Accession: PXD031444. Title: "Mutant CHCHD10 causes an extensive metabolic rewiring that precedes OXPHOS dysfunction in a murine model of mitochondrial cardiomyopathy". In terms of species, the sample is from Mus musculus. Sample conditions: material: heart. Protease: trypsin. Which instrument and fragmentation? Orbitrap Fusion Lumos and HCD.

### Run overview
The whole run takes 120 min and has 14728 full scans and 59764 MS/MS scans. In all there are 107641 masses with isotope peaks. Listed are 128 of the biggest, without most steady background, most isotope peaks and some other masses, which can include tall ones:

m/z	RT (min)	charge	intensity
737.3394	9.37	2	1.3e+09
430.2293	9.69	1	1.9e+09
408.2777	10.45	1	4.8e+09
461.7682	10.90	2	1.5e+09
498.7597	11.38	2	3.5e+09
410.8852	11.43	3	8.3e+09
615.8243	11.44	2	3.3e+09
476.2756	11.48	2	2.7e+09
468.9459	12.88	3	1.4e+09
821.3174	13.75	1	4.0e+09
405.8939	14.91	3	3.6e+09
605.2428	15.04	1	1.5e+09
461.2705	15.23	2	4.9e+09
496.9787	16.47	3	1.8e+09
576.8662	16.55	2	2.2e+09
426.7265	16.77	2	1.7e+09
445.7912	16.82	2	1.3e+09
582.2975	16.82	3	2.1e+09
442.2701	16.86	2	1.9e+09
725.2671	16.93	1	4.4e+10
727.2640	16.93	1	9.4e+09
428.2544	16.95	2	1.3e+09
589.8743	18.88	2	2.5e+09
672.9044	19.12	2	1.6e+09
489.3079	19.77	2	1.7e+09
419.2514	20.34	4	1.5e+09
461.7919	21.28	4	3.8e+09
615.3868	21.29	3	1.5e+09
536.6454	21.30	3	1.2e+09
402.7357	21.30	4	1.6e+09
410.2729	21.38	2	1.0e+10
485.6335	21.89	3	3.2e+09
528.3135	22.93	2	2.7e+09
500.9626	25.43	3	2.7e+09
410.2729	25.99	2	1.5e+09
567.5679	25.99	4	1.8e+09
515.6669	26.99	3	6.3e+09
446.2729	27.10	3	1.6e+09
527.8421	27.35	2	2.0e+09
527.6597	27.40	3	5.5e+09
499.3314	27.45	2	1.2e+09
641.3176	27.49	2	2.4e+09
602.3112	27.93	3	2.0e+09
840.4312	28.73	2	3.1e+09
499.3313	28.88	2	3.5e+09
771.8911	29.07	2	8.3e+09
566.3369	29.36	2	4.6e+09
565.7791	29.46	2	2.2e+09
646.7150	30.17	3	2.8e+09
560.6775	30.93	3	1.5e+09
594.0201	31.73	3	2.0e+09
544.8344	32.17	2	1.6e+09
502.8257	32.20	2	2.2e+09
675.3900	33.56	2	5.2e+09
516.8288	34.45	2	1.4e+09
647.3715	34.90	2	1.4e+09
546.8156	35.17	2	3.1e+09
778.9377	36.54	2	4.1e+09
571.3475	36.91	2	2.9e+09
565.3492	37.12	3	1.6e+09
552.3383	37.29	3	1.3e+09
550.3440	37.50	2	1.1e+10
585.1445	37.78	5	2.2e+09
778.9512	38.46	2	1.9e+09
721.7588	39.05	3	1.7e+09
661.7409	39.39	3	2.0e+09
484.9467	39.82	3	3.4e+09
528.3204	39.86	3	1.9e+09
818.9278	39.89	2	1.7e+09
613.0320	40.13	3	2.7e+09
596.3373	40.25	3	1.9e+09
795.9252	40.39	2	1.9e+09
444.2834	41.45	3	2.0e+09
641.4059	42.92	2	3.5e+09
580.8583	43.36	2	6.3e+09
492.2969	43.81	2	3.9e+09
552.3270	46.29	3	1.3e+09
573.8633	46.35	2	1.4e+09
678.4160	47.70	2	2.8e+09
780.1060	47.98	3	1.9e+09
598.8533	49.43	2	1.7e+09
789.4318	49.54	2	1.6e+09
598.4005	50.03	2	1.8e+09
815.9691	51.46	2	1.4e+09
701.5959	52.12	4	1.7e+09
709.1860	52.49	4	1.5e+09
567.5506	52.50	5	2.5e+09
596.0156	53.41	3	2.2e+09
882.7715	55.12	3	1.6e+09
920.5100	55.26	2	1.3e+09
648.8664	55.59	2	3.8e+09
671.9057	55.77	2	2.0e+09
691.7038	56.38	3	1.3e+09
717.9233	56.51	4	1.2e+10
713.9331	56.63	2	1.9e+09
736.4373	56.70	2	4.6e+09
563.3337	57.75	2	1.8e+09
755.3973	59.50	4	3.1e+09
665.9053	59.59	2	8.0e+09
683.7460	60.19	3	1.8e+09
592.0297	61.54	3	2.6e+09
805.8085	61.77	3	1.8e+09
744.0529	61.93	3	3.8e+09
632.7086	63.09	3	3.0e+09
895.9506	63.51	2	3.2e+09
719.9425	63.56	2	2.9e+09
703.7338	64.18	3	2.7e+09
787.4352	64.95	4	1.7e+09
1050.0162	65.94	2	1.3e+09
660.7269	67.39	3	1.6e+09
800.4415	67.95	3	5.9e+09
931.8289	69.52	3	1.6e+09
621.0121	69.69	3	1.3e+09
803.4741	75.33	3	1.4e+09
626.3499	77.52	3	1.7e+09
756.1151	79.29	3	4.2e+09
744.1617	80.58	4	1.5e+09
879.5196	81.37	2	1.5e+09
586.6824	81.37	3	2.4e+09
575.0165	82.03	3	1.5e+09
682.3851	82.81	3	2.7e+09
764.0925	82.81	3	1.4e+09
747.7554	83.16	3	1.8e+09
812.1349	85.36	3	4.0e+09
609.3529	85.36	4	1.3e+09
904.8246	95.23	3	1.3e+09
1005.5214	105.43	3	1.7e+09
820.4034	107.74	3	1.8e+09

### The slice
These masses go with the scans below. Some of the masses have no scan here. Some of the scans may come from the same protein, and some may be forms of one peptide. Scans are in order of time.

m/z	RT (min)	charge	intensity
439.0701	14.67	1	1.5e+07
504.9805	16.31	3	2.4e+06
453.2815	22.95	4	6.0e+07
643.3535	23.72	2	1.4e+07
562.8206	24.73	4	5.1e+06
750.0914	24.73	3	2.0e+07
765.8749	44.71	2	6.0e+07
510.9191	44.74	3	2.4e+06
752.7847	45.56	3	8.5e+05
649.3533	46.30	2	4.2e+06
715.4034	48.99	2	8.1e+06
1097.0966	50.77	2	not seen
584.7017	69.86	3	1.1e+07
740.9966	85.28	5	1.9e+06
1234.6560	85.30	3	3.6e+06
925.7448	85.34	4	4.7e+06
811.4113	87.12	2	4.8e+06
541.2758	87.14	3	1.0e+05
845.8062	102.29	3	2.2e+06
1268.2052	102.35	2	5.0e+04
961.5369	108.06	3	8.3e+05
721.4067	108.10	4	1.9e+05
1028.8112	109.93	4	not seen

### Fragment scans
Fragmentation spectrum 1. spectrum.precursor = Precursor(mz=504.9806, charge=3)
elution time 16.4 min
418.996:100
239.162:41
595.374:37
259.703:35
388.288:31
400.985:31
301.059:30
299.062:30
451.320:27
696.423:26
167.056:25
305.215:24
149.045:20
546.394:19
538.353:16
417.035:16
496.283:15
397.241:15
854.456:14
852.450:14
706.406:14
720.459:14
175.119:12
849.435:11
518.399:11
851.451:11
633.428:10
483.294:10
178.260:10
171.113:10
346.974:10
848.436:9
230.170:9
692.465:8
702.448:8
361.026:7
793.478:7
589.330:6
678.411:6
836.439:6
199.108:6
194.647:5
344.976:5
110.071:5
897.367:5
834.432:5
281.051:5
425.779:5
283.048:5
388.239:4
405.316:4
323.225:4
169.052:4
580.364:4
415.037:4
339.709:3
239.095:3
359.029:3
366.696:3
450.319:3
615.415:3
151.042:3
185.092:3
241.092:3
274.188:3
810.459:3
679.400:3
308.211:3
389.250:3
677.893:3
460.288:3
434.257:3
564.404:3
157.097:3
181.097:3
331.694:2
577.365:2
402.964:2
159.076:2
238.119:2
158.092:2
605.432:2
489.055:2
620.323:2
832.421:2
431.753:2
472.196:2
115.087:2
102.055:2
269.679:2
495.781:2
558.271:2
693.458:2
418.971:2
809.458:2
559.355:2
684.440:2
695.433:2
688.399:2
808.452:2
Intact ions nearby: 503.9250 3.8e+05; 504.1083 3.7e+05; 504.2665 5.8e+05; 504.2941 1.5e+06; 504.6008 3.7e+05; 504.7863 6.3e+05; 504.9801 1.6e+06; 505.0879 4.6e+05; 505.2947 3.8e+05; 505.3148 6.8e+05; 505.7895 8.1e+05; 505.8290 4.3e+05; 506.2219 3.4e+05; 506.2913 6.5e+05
Peptide call: K[TMTpro]ISSPTGSK[TMTpro]
Est. probability: 0.90
Alternatives: none in contention
Assigned peaks:
y2^2	269.679
cleaved tag	305.215
b3-18^2	308.211
y4-18^2	339.709
y5-18^2	388.239
y5^2	397.241
a1	405.316
y6-18^2	431.753
y1	451.320
a2	518.399
y2	538.353
b2	546.394
y3-18	577.365
y3	595.374
a3	605.432
b3-18	615.415
b3	633.428
y4-18	678.411
y4-17	679.400
a4	692.465
y4	696.423
b4-18	702.448
b4	720.459
y5	793.478

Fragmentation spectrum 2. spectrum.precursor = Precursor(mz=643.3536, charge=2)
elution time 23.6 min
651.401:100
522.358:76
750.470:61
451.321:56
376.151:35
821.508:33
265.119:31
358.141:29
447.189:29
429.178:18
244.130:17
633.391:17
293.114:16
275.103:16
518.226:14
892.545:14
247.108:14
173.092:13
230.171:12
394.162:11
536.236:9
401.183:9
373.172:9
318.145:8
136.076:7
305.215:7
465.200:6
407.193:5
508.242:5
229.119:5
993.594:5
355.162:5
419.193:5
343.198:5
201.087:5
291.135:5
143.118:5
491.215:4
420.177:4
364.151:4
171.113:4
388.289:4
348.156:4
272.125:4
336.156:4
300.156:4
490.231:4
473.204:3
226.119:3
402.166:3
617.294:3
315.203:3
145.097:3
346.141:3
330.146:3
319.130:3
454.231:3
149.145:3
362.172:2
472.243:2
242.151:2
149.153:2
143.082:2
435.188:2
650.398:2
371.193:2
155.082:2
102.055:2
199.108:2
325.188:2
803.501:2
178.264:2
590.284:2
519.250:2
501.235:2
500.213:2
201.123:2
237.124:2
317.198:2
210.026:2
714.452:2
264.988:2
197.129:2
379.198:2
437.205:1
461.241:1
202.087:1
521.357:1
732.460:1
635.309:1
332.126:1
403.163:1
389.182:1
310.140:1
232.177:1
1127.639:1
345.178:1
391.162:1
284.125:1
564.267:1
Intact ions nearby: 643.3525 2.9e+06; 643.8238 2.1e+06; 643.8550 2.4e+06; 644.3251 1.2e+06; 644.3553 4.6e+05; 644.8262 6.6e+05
Peptide call: EYTAAVEAK[TMTpro]
Est. probability: 0.99
Alternatives: none in contention
Assigned peaks:
a1	102.055
imm(Y)	136.076
AA internal	143.082
AV-28 internal	143.118
TA-28 internal	145.097
TA-18 internal	155.082
AV internal	171.113
TA internal	173.092
EA internal	201.087
VE-28 internal	201.123
TAA-18 internal	226.119
VE internal	229.119
AAV internal	242.151
TAA internal	244.130
a2	265.119
b2-18	275.103
b2	293.114
AVE internal	300.156
cleaved tag	305.215
YTA-18 internal	318.145
YTA internal	336.156
TAAV internal	343.198
AAVE internal	371.193
b3-18	376.151
b3	394.162
YTAA internal	407.193
a4	437.205
b4-18	447.189
y1	451.321
b4	465.200
a5	508.242
b5-18	518.226
y2	522.358
b5	536.236
b6-18	617.294
y3-18	633.391
b6	635.309
y3	651.401
y4-18	732.460
y4	750.470
y5-18	803.501
y5	821.508
y6	892.545
y7	993.594

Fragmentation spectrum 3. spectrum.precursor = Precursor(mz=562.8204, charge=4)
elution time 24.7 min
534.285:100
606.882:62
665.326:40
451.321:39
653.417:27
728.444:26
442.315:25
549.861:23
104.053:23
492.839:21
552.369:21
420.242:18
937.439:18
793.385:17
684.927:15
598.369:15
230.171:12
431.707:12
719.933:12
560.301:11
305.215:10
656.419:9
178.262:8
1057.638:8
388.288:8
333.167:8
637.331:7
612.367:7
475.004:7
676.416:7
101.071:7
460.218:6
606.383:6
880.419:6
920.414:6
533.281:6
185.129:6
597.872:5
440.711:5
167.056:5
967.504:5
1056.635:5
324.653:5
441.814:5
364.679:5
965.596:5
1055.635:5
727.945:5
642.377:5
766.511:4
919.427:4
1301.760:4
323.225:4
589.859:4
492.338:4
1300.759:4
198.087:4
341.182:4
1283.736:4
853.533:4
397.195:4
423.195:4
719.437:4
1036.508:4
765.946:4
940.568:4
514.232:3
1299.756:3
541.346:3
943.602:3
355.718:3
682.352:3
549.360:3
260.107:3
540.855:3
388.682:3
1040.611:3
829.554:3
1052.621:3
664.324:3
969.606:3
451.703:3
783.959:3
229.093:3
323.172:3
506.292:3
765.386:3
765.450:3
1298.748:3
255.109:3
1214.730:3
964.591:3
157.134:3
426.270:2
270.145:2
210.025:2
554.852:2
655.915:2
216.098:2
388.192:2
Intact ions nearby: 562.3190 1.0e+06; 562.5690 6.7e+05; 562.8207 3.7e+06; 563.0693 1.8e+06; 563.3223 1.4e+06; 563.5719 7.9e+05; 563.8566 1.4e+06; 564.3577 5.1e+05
Peptide call: [TMTpro]-N[Deamidated]NMQSGVNNTK[TMTpro]K[TMTpro]
Est. probability: 0.98
Alternatives: none in contention
Assigned peaks:
imm(Q)	101.071
imm(M)	104.053
QS-18 internal	198.087
QS internal	216.098
NN internal	229.093
MQ internal	260.107
cleaved tag	305.215
b1	420.242
y2^2	442.315
y1	451.321
y3^2	492.839
a2	506.292
b2	534.285
y4-18^2	540.855
y4-17^2	541.346
y4^2	549.861
y5-18^2	597.872
y5-17^2	598.369
y5^2	606.882
a3	637.331
y6^2	656.419
b3	665.326
y7-17^2	676.416
y7^2	684.927
y8-18^2	719.437
y8-17^2	719.933
y8^2	728.444
a4	765.386
y9-17^2	783.959
b4	793.385
b5	880.419
b6-18	919.427
b6-17	920.414
b6	937.439
b7	1036.508

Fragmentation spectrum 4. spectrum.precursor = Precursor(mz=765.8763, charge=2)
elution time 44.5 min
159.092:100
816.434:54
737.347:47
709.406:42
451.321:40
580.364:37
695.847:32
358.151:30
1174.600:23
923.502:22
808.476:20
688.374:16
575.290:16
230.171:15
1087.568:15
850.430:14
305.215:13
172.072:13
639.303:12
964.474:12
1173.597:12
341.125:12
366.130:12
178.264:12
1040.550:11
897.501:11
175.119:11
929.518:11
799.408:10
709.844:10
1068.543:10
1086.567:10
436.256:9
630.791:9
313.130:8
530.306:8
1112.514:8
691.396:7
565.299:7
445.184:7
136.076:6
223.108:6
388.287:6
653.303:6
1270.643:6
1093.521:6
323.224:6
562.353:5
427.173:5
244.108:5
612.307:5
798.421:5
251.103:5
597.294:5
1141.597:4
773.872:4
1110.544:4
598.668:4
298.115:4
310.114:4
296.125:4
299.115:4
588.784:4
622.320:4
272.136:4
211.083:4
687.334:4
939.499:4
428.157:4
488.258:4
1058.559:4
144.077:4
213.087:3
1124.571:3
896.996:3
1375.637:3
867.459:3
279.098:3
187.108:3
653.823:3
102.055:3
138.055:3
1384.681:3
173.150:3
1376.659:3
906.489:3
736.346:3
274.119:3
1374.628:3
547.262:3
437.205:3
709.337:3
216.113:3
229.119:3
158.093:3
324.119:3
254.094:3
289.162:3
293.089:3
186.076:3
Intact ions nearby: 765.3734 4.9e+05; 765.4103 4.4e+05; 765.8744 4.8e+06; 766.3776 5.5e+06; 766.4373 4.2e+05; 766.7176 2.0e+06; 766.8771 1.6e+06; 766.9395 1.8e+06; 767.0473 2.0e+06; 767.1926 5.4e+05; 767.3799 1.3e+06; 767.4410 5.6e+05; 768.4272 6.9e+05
Peptide call: NGWSYDVEEK[TMTpro]
Est. probability: 0.99
Alternatives: none in contention
Assigned peaks:
imm(E)	102.055
imm(Y)	136.076
a2	144.077
imm(W)	159.092
b2	172.072
cleaved tag	305.215
b3-17	341.125
b3	358.151
SYD internal	366.130
b4-18	427.173
b4-17	428.157
b4	445.184
y1	451.321
y2-18	562.353
y2	580.364
y3-18	691.396
y3	709.406
y4	808.476
y5	923.502
y6	1086.567
y7	1173.597

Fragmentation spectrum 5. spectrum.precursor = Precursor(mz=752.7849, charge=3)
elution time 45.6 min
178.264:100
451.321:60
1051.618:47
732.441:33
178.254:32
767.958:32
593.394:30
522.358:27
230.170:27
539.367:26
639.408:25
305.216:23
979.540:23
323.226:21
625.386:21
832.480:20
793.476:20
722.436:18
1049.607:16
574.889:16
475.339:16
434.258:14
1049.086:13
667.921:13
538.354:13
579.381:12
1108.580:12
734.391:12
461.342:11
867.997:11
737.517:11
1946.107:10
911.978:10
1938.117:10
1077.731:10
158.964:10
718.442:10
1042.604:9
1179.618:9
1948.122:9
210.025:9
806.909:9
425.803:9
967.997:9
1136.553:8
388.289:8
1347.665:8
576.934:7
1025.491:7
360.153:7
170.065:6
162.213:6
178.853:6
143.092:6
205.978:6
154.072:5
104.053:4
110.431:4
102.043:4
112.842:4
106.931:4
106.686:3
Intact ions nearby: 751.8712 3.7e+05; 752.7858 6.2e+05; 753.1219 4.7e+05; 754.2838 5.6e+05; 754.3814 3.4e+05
Peptide call: [TMTpro]-K[TMTpro]IVQAEGEAEAAK[TMTpro]
Est. probability: 0.99
Alternatives: none in contention
Assigned peaks:
cleaved tag	305.216
b2^2	425.803
y1	451.321
b3^2	475.339
y2	522.358
b4^2	539.367
b5^2	574.889
y3	593.394
b6^2	639.408
b7^2	667.921
y4	722.436
b8^2	732.441
b1	737.517
b9^2	767.958
y5	793.476
b10^2	832.480
b11^2	867.997
y7	979.540
b4	1077.731
y8	1108.580
y9	1179.618

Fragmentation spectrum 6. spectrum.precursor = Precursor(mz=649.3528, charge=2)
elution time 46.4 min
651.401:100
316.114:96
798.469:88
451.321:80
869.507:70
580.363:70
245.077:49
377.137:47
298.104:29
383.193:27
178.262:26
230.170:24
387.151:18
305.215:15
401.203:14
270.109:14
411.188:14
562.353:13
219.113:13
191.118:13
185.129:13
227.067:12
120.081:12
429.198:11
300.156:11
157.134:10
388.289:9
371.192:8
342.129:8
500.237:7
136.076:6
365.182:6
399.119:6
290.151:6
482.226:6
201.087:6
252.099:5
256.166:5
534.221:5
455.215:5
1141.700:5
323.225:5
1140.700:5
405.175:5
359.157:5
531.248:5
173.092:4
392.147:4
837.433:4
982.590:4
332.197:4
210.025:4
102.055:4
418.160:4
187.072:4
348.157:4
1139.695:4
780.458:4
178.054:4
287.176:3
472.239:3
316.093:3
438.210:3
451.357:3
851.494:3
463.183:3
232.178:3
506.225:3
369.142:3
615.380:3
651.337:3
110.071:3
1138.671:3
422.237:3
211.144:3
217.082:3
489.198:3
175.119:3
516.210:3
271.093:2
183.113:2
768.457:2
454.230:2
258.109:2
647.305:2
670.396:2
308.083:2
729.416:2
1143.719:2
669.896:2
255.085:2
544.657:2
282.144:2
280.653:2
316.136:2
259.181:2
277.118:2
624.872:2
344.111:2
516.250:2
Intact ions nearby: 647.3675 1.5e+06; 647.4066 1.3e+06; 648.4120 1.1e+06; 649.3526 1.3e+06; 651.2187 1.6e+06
Peptide call: EDAIAFAEK[TMTpro]
Est. probability: 0.99
Alternatives: none in contention
Assigned peaks:
a1	102.055
imm(F)	120.081
AI-28 internal	157.134
AE-28 internal	173.092
AI internal	185.129
DA internal	187.072
AF-28 internal	191.118
AE internal	201.087
a2	217.082
AF internal	219.113
b2-18	227.067
b2	245.077
AIA internal	256.166
AFA internal	290.151
b3-18	298.104
DAI internal	300.156
cleaved tag	305.215
b3	316.114
IAF internal	332.197
FAE internal	348.157
DAIA internal	371.192
a4	401.203
b4-18	411.188
b4	429.198
y1	451.321
a5	472.239
b5-18	482.226
b5	500.237
y2-18	562.353
y2	580.363
b6	647.305
y3	651.401
y4-18	780.458
y4	798.469
y5-18	851.494
y5	869.507
y6	982.590

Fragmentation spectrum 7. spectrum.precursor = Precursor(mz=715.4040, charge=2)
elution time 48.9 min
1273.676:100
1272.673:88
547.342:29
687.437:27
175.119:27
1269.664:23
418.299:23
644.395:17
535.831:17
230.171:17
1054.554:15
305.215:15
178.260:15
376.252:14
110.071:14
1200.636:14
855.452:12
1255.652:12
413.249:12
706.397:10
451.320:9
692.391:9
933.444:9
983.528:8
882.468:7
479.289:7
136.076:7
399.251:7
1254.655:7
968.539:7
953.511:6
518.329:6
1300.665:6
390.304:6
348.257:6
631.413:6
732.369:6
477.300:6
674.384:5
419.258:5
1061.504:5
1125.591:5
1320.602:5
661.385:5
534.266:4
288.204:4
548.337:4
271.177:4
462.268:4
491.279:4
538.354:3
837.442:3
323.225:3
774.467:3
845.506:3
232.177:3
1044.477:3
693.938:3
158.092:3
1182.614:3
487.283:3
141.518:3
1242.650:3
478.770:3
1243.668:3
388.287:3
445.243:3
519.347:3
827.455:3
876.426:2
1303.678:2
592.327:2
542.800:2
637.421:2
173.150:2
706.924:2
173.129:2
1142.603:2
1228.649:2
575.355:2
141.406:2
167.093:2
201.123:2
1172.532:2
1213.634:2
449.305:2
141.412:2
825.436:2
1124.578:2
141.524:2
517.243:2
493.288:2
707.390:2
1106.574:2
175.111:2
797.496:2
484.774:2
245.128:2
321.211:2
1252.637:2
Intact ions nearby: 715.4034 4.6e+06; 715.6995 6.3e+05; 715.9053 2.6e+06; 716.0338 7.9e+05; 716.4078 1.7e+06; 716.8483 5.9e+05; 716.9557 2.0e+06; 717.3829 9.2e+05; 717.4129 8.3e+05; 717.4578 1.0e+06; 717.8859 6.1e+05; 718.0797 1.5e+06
Peptide call: [TMTpro]-ATAGSYISSLR
Est. probability: 0.99
Alternatives: none in contention
Assigned peaks:
imm(Y)	136.076
y1-17	158.092
y1	175.119
y2-17	271.177
y2	288.204
cleaved tag	305.215
a1	348.257
b1	376.252
y4-17	445.243
a2	449.305
y4	462.268
b2	477.300
b3	548.337
y5	575.355
b5-18	674.384
b5	692.391
precursor-18^2	706.397
a6	827.455
b6-18	837.442
b6	855.452
y8	882.468
y9	953.511
b7	968.539
y10	1054.554
b9	1142.603
Probably co-isolated: [TMTpro]-NVLGHMQQGGSPTPFDR, charge 3, m/z 715.70; its peaks: b2 518.329, y4 534.266, b3 631.413, y6 732.369, y8 876.426, y9 933.444, y10 1061.504, b9 1269.664, y12 1320.602

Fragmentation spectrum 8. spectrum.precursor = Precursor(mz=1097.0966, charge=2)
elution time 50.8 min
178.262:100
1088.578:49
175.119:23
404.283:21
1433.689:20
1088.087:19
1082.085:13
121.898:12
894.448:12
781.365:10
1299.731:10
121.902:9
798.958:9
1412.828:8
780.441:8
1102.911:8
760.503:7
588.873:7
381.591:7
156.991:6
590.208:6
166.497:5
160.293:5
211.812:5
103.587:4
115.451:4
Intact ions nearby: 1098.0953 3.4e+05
Peptide call: [TMTpro]-VLSRPNAQELPSMYQR
Est. probability: 0.90
Alternatives: none in contention
Assigned peaks:
y1	175.119
b1	404.283
b4	760.503
y6	781.365
b12^2	798.958
y7	894.448
precursor-18^2	1088.087
precursor-17^2	1088.578
b9	1299.731
b10	1412.828
y12	1433.689

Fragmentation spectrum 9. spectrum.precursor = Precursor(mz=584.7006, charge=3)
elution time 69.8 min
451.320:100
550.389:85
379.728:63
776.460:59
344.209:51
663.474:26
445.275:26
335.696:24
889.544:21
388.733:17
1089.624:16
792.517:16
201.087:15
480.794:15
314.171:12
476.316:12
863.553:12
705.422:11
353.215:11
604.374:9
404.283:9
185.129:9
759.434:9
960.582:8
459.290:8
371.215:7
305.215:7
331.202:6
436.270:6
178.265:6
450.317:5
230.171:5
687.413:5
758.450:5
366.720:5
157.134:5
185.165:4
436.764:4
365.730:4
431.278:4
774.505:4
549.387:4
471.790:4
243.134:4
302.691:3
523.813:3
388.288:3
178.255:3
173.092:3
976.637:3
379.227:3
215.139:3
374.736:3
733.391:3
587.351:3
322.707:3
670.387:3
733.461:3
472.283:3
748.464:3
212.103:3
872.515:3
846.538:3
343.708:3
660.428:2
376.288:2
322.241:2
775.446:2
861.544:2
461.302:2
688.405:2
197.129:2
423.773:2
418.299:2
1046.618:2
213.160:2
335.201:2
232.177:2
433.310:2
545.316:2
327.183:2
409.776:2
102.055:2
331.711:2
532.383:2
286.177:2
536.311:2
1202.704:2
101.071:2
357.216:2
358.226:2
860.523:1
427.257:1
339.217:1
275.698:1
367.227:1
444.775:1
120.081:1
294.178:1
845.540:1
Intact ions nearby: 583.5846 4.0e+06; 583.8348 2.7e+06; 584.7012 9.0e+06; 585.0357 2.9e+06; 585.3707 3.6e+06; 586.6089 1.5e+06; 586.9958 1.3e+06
Peptide call: [TMTpro]-ISRDLAELVK[TMTpro]
Est. probability: 0.75
Alternatives: none in contention
Assigned peaks:
imm(E)	102.055
LA-28 internal	157.134
AE-28 internal	173.092
LA internal	185.129
LV-28 internal	185.165
AE internal	201.087
LV internal	213.160
EL-28 internal	215.139
EL internal	243.134
y2^2	275.698
cleaved tag	305.215
LAE internal	314.171
b3-17^2	322.707
b4-18^2	379.728
b4^2	388.733
b1	418.299
LAEL internal	427.257
y1-18	433.310
b5-18^2	436.270
b5-17^2	436.764
b5^2	445.275
y1	451.320
b6-18^2	471.790
b6-17^2	472.283
b6^2	480.794
b7-18^2	536.311
b7^2	545.316
y2	550.389
y3	663.474
a4	748.464
b4-18	758.450
b4-17	759.434
y4-18	774.505
b4	776.460
y4	792.517
y5-18	845.540
a5	861.544
y5	863.553
b5-17	872.515
b5	889.544
b6	960.582
y6	976.637
b7	1089.624
b8	1202.704

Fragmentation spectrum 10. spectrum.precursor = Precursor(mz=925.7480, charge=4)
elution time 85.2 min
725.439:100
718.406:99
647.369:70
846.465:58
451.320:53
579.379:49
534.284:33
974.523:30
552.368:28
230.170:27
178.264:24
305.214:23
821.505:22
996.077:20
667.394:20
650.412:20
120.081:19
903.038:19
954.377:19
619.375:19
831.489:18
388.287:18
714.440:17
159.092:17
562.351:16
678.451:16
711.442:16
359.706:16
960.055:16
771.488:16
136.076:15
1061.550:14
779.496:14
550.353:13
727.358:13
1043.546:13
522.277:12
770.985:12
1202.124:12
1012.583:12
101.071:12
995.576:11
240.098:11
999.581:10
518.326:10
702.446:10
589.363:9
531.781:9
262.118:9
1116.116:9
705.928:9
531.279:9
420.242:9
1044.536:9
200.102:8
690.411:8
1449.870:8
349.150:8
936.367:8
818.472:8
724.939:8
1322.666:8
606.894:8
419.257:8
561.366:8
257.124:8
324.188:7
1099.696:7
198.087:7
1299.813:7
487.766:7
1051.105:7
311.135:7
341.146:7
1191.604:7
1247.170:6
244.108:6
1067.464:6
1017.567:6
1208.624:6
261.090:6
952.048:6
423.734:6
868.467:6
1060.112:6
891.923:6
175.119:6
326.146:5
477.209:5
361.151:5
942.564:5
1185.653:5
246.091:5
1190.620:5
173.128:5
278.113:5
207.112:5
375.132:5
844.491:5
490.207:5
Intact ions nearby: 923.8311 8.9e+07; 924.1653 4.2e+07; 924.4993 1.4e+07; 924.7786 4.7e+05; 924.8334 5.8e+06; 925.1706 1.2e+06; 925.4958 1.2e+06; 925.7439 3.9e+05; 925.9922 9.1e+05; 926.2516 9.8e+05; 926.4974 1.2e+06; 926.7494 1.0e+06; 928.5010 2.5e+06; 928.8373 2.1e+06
Peptide call: [TMTpro]-DNLAQQSFNMEQANYTIQSLK[TMTpro]DTK[TMTpro]
Est. probability: 0.99
Alternatives: none in contention
Assigned peaks:
imm(Q)	101.071
imm(F)	120.081
imm(Y)	136.076
AQ internal	200.102
NM internal	246.091
QQ internal	257.124
ME internal	261.090
FN internal	262.118
NY internal	278.113
cleaved tag	305.214
SFN internal	349.150
NME internal	375.132
b1	420.242
y1	451.320
QSFN internal	477.209
b2	534.284
y4^2	550.353
y2	552.368
y5^2	606.894
a3	619.375
b3	647.369
y6^2	650.412
y3	667.394
a4	690.411
y7-17^2	705.928
y7^2	714.440
b4	718.406
y8^2	770.985
y8^2 iso1	771.488
a5	818.472
y9^2	821.505
b5	846.465
y10^2	903.038
y11^2	960.055
b6	974.523
y12^2	995.576
y12^2 iso1	996.077
b7-18	1043.546
b7-17	1044.536
b7	1061.550
y4	1099.696
b8-18	1190.620
b8-17	1191.604
b8	1208.624
y6	1299.813
b9	1322.666

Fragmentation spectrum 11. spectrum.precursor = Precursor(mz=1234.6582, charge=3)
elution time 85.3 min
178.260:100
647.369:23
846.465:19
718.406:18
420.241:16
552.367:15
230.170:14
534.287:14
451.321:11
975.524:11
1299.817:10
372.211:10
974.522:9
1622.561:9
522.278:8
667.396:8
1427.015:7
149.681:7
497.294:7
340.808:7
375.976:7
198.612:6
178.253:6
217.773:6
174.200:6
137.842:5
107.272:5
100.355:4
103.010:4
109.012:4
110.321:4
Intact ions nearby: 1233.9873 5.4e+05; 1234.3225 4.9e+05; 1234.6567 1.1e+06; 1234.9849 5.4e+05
Peptide call: [TMTpro]-DNLAQQSFNMEQANYTIQSLK[TMTpro]DTK[TMTpro] at M+2
Est. probability: 0.85
Alternatives: none in contention
Assigned peaks:
b1	420.241
y1	451.321
b2	534.287
y2	552.367
b3	647.369
y3	667.396
b4	718.406
b5	846.465
b6	974.522
b6 iso1	975.524
y6	1299.817

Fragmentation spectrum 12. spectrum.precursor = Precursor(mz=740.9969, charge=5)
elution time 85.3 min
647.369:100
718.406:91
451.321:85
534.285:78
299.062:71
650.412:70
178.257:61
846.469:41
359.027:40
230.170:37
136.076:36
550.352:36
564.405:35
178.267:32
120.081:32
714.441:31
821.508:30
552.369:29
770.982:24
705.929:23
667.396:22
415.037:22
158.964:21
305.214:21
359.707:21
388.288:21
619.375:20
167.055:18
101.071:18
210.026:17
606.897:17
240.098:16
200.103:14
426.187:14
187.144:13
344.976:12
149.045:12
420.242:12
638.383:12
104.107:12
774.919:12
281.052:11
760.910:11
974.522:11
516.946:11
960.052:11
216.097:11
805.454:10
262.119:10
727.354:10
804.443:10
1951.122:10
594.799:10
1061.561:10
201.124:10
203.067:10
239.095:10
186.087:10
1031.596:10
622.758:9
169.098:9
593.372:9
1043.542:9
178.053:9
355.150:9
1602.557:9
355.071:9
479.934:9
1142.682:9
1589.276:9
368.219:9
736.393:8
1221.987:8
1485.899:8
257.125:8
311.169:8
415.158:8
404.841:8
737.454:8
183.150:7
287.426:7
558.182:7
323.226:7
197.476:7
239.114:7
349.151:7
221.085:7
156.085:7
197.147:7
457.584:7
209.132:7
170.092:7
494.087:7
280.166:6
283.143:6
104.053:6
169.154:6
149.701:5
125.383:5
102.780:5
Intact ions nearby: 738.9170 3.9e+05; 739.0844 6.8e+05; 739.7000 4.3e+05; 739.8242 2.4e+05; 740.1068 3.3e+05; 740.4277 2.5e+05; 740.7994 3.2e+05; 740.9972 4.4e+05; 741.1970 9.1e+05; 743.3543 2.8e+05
Peptide call: [TMTpro]-DNLAQQSFNMEQANYTIQSLK[TMTpro]DTK[TMTpro] at M+1
Est. probability: 0.95
Alternatives: none in contention
Assigned peaks:
imm(Q)	101.071
imm(M)	104.053
imm(F)	120.081
imm(Y)	136.076
AN internal	186.087
AQ internal	200.103
SL internal	201.124
QS internal	216.097
QQ internal	257.125
FN internal	262.119
cleaved tag	305.214
SFN internal	349.151
b1	420.242
y1	451.321
b2	534.285
y4^2	550.352
y2	552.369
y5^2	606.897
a3	619.375
b3	647.369
y6^2	650.412
y3	667.396
y7-17^2	705.929
y7^2	714.441
b4	718.406
y8^2	770.982
y9^2	821.508
b5	846.469
y11^2	960.052
b6	974.522
b7-18	1043.542
b7	1061.561

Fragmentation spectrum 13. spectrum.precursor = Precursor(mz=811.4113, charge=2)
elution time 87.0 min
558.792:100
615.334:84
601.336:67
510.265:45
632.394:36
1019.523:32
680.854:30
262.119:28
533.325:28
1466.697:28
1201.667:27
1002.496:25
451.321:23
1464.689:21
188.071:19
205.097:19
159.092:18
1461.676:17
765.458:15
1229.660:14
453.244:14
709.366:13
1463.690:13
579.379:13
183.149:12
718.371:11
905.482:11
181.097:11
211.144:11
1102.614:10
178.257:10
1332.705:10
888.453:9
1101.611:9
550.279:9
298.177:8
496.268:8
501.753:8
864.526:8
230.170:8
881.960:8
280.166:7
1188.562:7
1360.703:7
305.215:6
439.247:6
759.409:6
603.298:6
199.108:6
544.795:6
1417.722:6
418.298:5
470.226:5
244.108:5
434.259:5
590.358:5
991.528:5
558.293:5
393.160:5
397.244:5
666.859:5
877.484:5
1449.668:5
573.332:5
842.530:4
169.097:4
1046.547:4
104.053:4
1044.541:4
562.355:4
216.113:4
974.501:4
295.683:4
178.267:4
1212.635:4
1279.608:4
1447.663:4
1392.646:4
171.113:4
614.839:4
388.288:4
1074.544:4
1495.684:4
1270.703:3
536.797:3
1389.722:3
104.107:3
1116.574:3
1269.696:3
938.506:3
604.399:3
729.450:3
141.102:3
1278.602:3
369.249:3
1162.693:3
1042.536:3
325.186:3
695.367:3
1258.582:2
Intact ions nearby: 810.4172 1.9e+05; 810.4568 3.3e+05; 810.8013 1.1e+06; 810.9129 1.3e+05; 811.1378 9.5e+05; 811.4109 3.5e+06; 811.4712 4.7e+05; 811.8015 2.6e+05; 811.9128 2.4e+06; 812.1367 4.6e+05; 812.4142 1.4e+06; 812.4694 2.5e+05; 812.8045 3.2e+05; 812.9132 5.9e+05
Peptide call: [TMTpro]-ERWENPLMGW
Est. probability: 0.99
Alternatives: none in contention
Assigned peaks:
imm(M)	104.053
imm(W)	159.092
PL-28 internal	183.149
y1	205.097
PL internal	211.144
y2-18	244.108
y2	262.119
cleaved tag	305.215
NPL internal	325.186
y3	393.160
b1	434.259
b5-17^2	501.753
b5^2	510.265
b6-17^2	550.279
b6^2	558.792
b2-17	573.332
b2	590.358
y5	603.298
b7^2	615.334
b8^2	680.854
b9^2	709.366
b3-17	759.409
a4	877.484
b4-17	888.453
b4	905.482
a5	991.528
b5-17	1002.496
b5	1019.523
b6	1116.574
y9	1188.562
a7	1201.667
b7-17	1212.635
b7	1229.660
a8	1332.705
b8	1360.703
a9	1389.722
b9	1417.722

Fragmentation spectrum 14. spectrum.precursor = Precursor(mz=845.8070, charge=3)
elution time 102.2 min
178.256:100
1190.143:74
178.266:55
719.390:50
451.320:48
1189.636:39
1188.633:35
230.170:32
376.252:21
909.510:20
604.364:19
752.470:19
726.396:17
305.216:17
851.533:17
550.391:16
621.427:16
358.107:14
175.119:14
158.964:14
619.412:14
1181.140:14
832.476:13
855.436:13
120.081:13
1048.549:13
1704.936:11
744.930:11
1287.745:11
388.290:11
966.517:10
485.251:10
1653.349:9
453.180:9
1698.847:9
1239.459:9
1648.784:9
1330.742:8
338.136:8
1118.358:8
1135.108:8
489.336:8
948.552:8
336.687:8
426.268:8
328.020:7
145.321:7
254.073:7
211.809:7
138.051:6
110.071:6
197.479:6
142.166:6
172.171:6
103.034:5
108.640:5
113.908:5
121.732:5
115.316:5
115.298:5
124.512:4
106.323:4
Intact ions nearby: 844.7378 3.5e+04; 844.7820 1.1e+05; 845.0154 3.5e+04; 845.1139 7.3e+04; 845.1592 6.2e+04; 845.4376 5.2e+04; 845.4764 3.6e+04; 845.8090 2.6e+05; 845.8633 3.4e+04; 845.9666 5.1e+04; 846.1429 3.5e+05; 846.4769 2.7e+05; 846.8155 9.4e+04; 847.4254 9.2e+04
Peptide call: [TMTpro]-ALDDISESIK[TMTpro]ELQFYR
Est. probability: 0.99
Alternatives: none in contention
Assigned peaks:
imm(F)	120.081
y1	175.119
cleaved tag	305.216
b1	376.252
y3	485.251
b2	489.336
b3	604.364
b4	719.390
y5	726.396
b5	832.476
y6	855.436
y13^2	966.517
b7	1048.549
b15^2	1181.140
y7	1287.745

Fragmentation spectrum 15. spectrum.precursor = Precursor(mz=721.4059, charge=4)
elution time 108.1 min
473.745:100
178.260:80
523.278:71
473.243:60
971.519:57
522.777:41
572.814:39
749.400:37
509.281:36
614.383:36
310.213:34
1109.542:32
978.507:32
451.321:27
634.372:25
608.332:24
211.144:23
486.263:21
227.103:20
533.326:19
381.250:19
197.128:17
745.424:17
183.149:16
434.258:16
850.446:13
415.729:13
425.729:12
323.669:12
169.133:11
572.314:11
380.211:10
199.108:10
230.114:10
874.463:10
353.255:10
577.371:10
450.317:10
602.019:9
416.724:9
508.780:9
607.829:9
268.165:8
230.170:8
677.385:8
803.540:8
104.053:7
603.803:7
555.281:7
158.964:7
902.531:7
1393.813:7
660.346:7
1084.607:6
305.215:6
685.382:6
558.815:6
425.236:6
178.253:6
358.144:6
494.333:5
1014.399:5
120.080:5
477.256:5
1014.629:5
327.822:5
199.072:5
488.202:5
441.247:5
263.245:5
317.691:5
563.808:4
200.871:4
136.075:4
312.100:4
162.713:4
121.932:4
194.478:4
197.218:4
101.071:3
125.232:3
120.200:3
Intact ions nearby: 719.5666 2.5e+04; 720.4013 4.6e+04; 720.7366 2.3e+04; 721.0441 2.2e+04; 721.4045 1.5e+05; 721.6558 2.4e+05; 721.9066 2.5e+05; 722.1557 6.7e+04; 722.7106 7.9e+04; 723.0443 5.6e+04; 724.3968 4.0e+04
Peptide call: [TMTpro]-EVTDTQMPLVAPVILPEMYK[TMTpro]
Est. probability: 0.99
Alternatives: none in contention
Assigned peaks:
imm(Q)	101.071
imm(M)	104.053
imm(Y)	136.075
VAP internal	268.165
cleaved tag	305.215
PLV internal	310.213
PEM internal	358.144
PLVA internal	381.250
b1	434.258
y1	451.321
y5-18^2	477.256
y5^2	486.263
b2	533.326
PLVAPV internal	577.371
y2	614.383
b3	634.372
y3	745.424
b4	749.400
b5	850.446
y4	874.463
y5	971.519
b6	978.507
y6	1084.607
b7	1109.542
y9	1393.813

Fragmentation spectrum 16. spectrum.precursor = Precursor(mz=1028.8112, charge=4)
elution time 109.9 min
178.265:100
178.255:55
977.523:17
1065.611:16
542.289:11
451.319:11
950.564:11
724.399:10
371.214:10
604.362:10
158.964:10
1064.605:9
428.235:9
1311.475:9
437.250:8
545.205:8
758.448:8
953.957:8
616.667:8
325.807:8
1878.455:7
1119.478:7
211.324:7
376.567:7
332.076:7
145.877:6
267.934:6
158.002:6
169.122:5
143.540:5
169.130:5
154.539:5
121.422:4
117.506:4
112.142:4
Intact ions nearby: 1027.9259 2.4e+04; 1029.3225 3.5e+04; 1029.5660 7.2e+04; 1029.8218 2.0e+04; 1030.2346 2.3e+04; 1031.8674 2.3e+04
Peptide call: no confident match

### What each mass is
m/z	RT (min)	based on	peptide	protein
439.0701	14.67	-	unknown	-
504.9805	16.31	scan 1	K[TMTpro]ISSPTGSK[TMTpro]	Phb2
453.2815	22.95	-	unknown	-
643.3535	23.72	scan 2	EYTAAVEAK[TMTpro]	Phb2
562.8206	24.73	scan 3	[TMTpro]-N[Deamidated]NMQSGVNNTK[TMTpro]K[TMTpro]	Ndufs4
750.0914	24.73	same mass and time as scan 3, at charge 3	[TMTpro]-N[Deamidated]NMQSGVNNTK[TMTpro]K[TMTpro]	Ndufs4
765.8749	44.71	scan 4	NGWSYDVEEK[TMTpro]	Ndufs4
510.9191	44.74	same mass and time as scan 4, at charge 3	NGWSYDVEEK[TMTpro]	Ndufs4
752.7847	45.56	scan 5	[TMTpro]-K[TMTpro]IVQAEGEAEAAK[TMTpro]	Phb2
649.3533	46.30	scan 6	EDAIAFAEK[TMTpro]	Ndufs4
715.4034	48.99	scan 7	[TMTpro]-ATAGSYISSLR	Psmb8
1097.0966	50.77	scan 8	[TMTpro]-VLSRPNAQELPSMYQR	Phb2
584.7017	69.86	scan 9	[TMTpro]-ISRDLAELVK[TMTpro] (uncertain)	-
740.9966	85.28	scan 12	[TMTpro]-DNLAQQSFNMEQANYTIQSLK[TMTpro]DTK[TMTpro] at M+1	Chmp5
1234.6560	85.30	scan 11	[TMTpro]-DNLAQQSFNMEQANYTIQSLK[TMTpro]DTK[TMTpro] at M+2	Chmp5
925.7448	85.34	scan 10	[TMTpro]-DNLAQQSFNMEQANYTIQSLK[TMTpro]DTK[TMTpro]	Chmp5
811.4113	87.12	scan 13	[TMTpro]-ERWENPLMGW	Ndufs4
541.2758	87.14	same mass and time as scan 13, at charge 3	[TMTpro]-ERWENPLMGW	Ndufs4
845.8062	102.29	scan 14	[TMTpro]-ALDDISESIK[TMTpro]ELQFYR	Rexo2
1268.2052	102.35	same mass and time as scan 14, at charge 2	[TMTpro]-ALDDISESIK[TMTpro]ELQFYR	Rexo2
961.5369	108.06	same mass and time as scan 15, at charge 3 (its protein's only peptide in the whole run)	[TMTpro]-EVTDTQMPLVAPVILPEMYK[TMTpro]	Ipo9 (rests on one peptide)
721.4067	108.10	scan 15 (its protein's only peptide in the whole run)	[TMTpro]-EVTDTQMPLVAPVILPEMYK[TMTpro]	Ipo9 (rests on one peptide)
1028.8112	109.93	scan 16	unknown	-

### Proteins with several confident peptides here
- Scans 1, 2, 5 and 8: 4 peptides of Prohibitin-2 (Phb2, O35129). These scans cover residues 89-97, 108-123, 192-200 and 224-236 of its 299 residues.
- Scans 3, 4, 6 and 13: 4 peptides of NADH dehydrogenase [ubiquinone] iron-sulfur protein 4, mitochondrial (Ndufs4, Q9CXZ1). These scans cover residues 85-96, 105-114 and 132-150 of its 175 residues.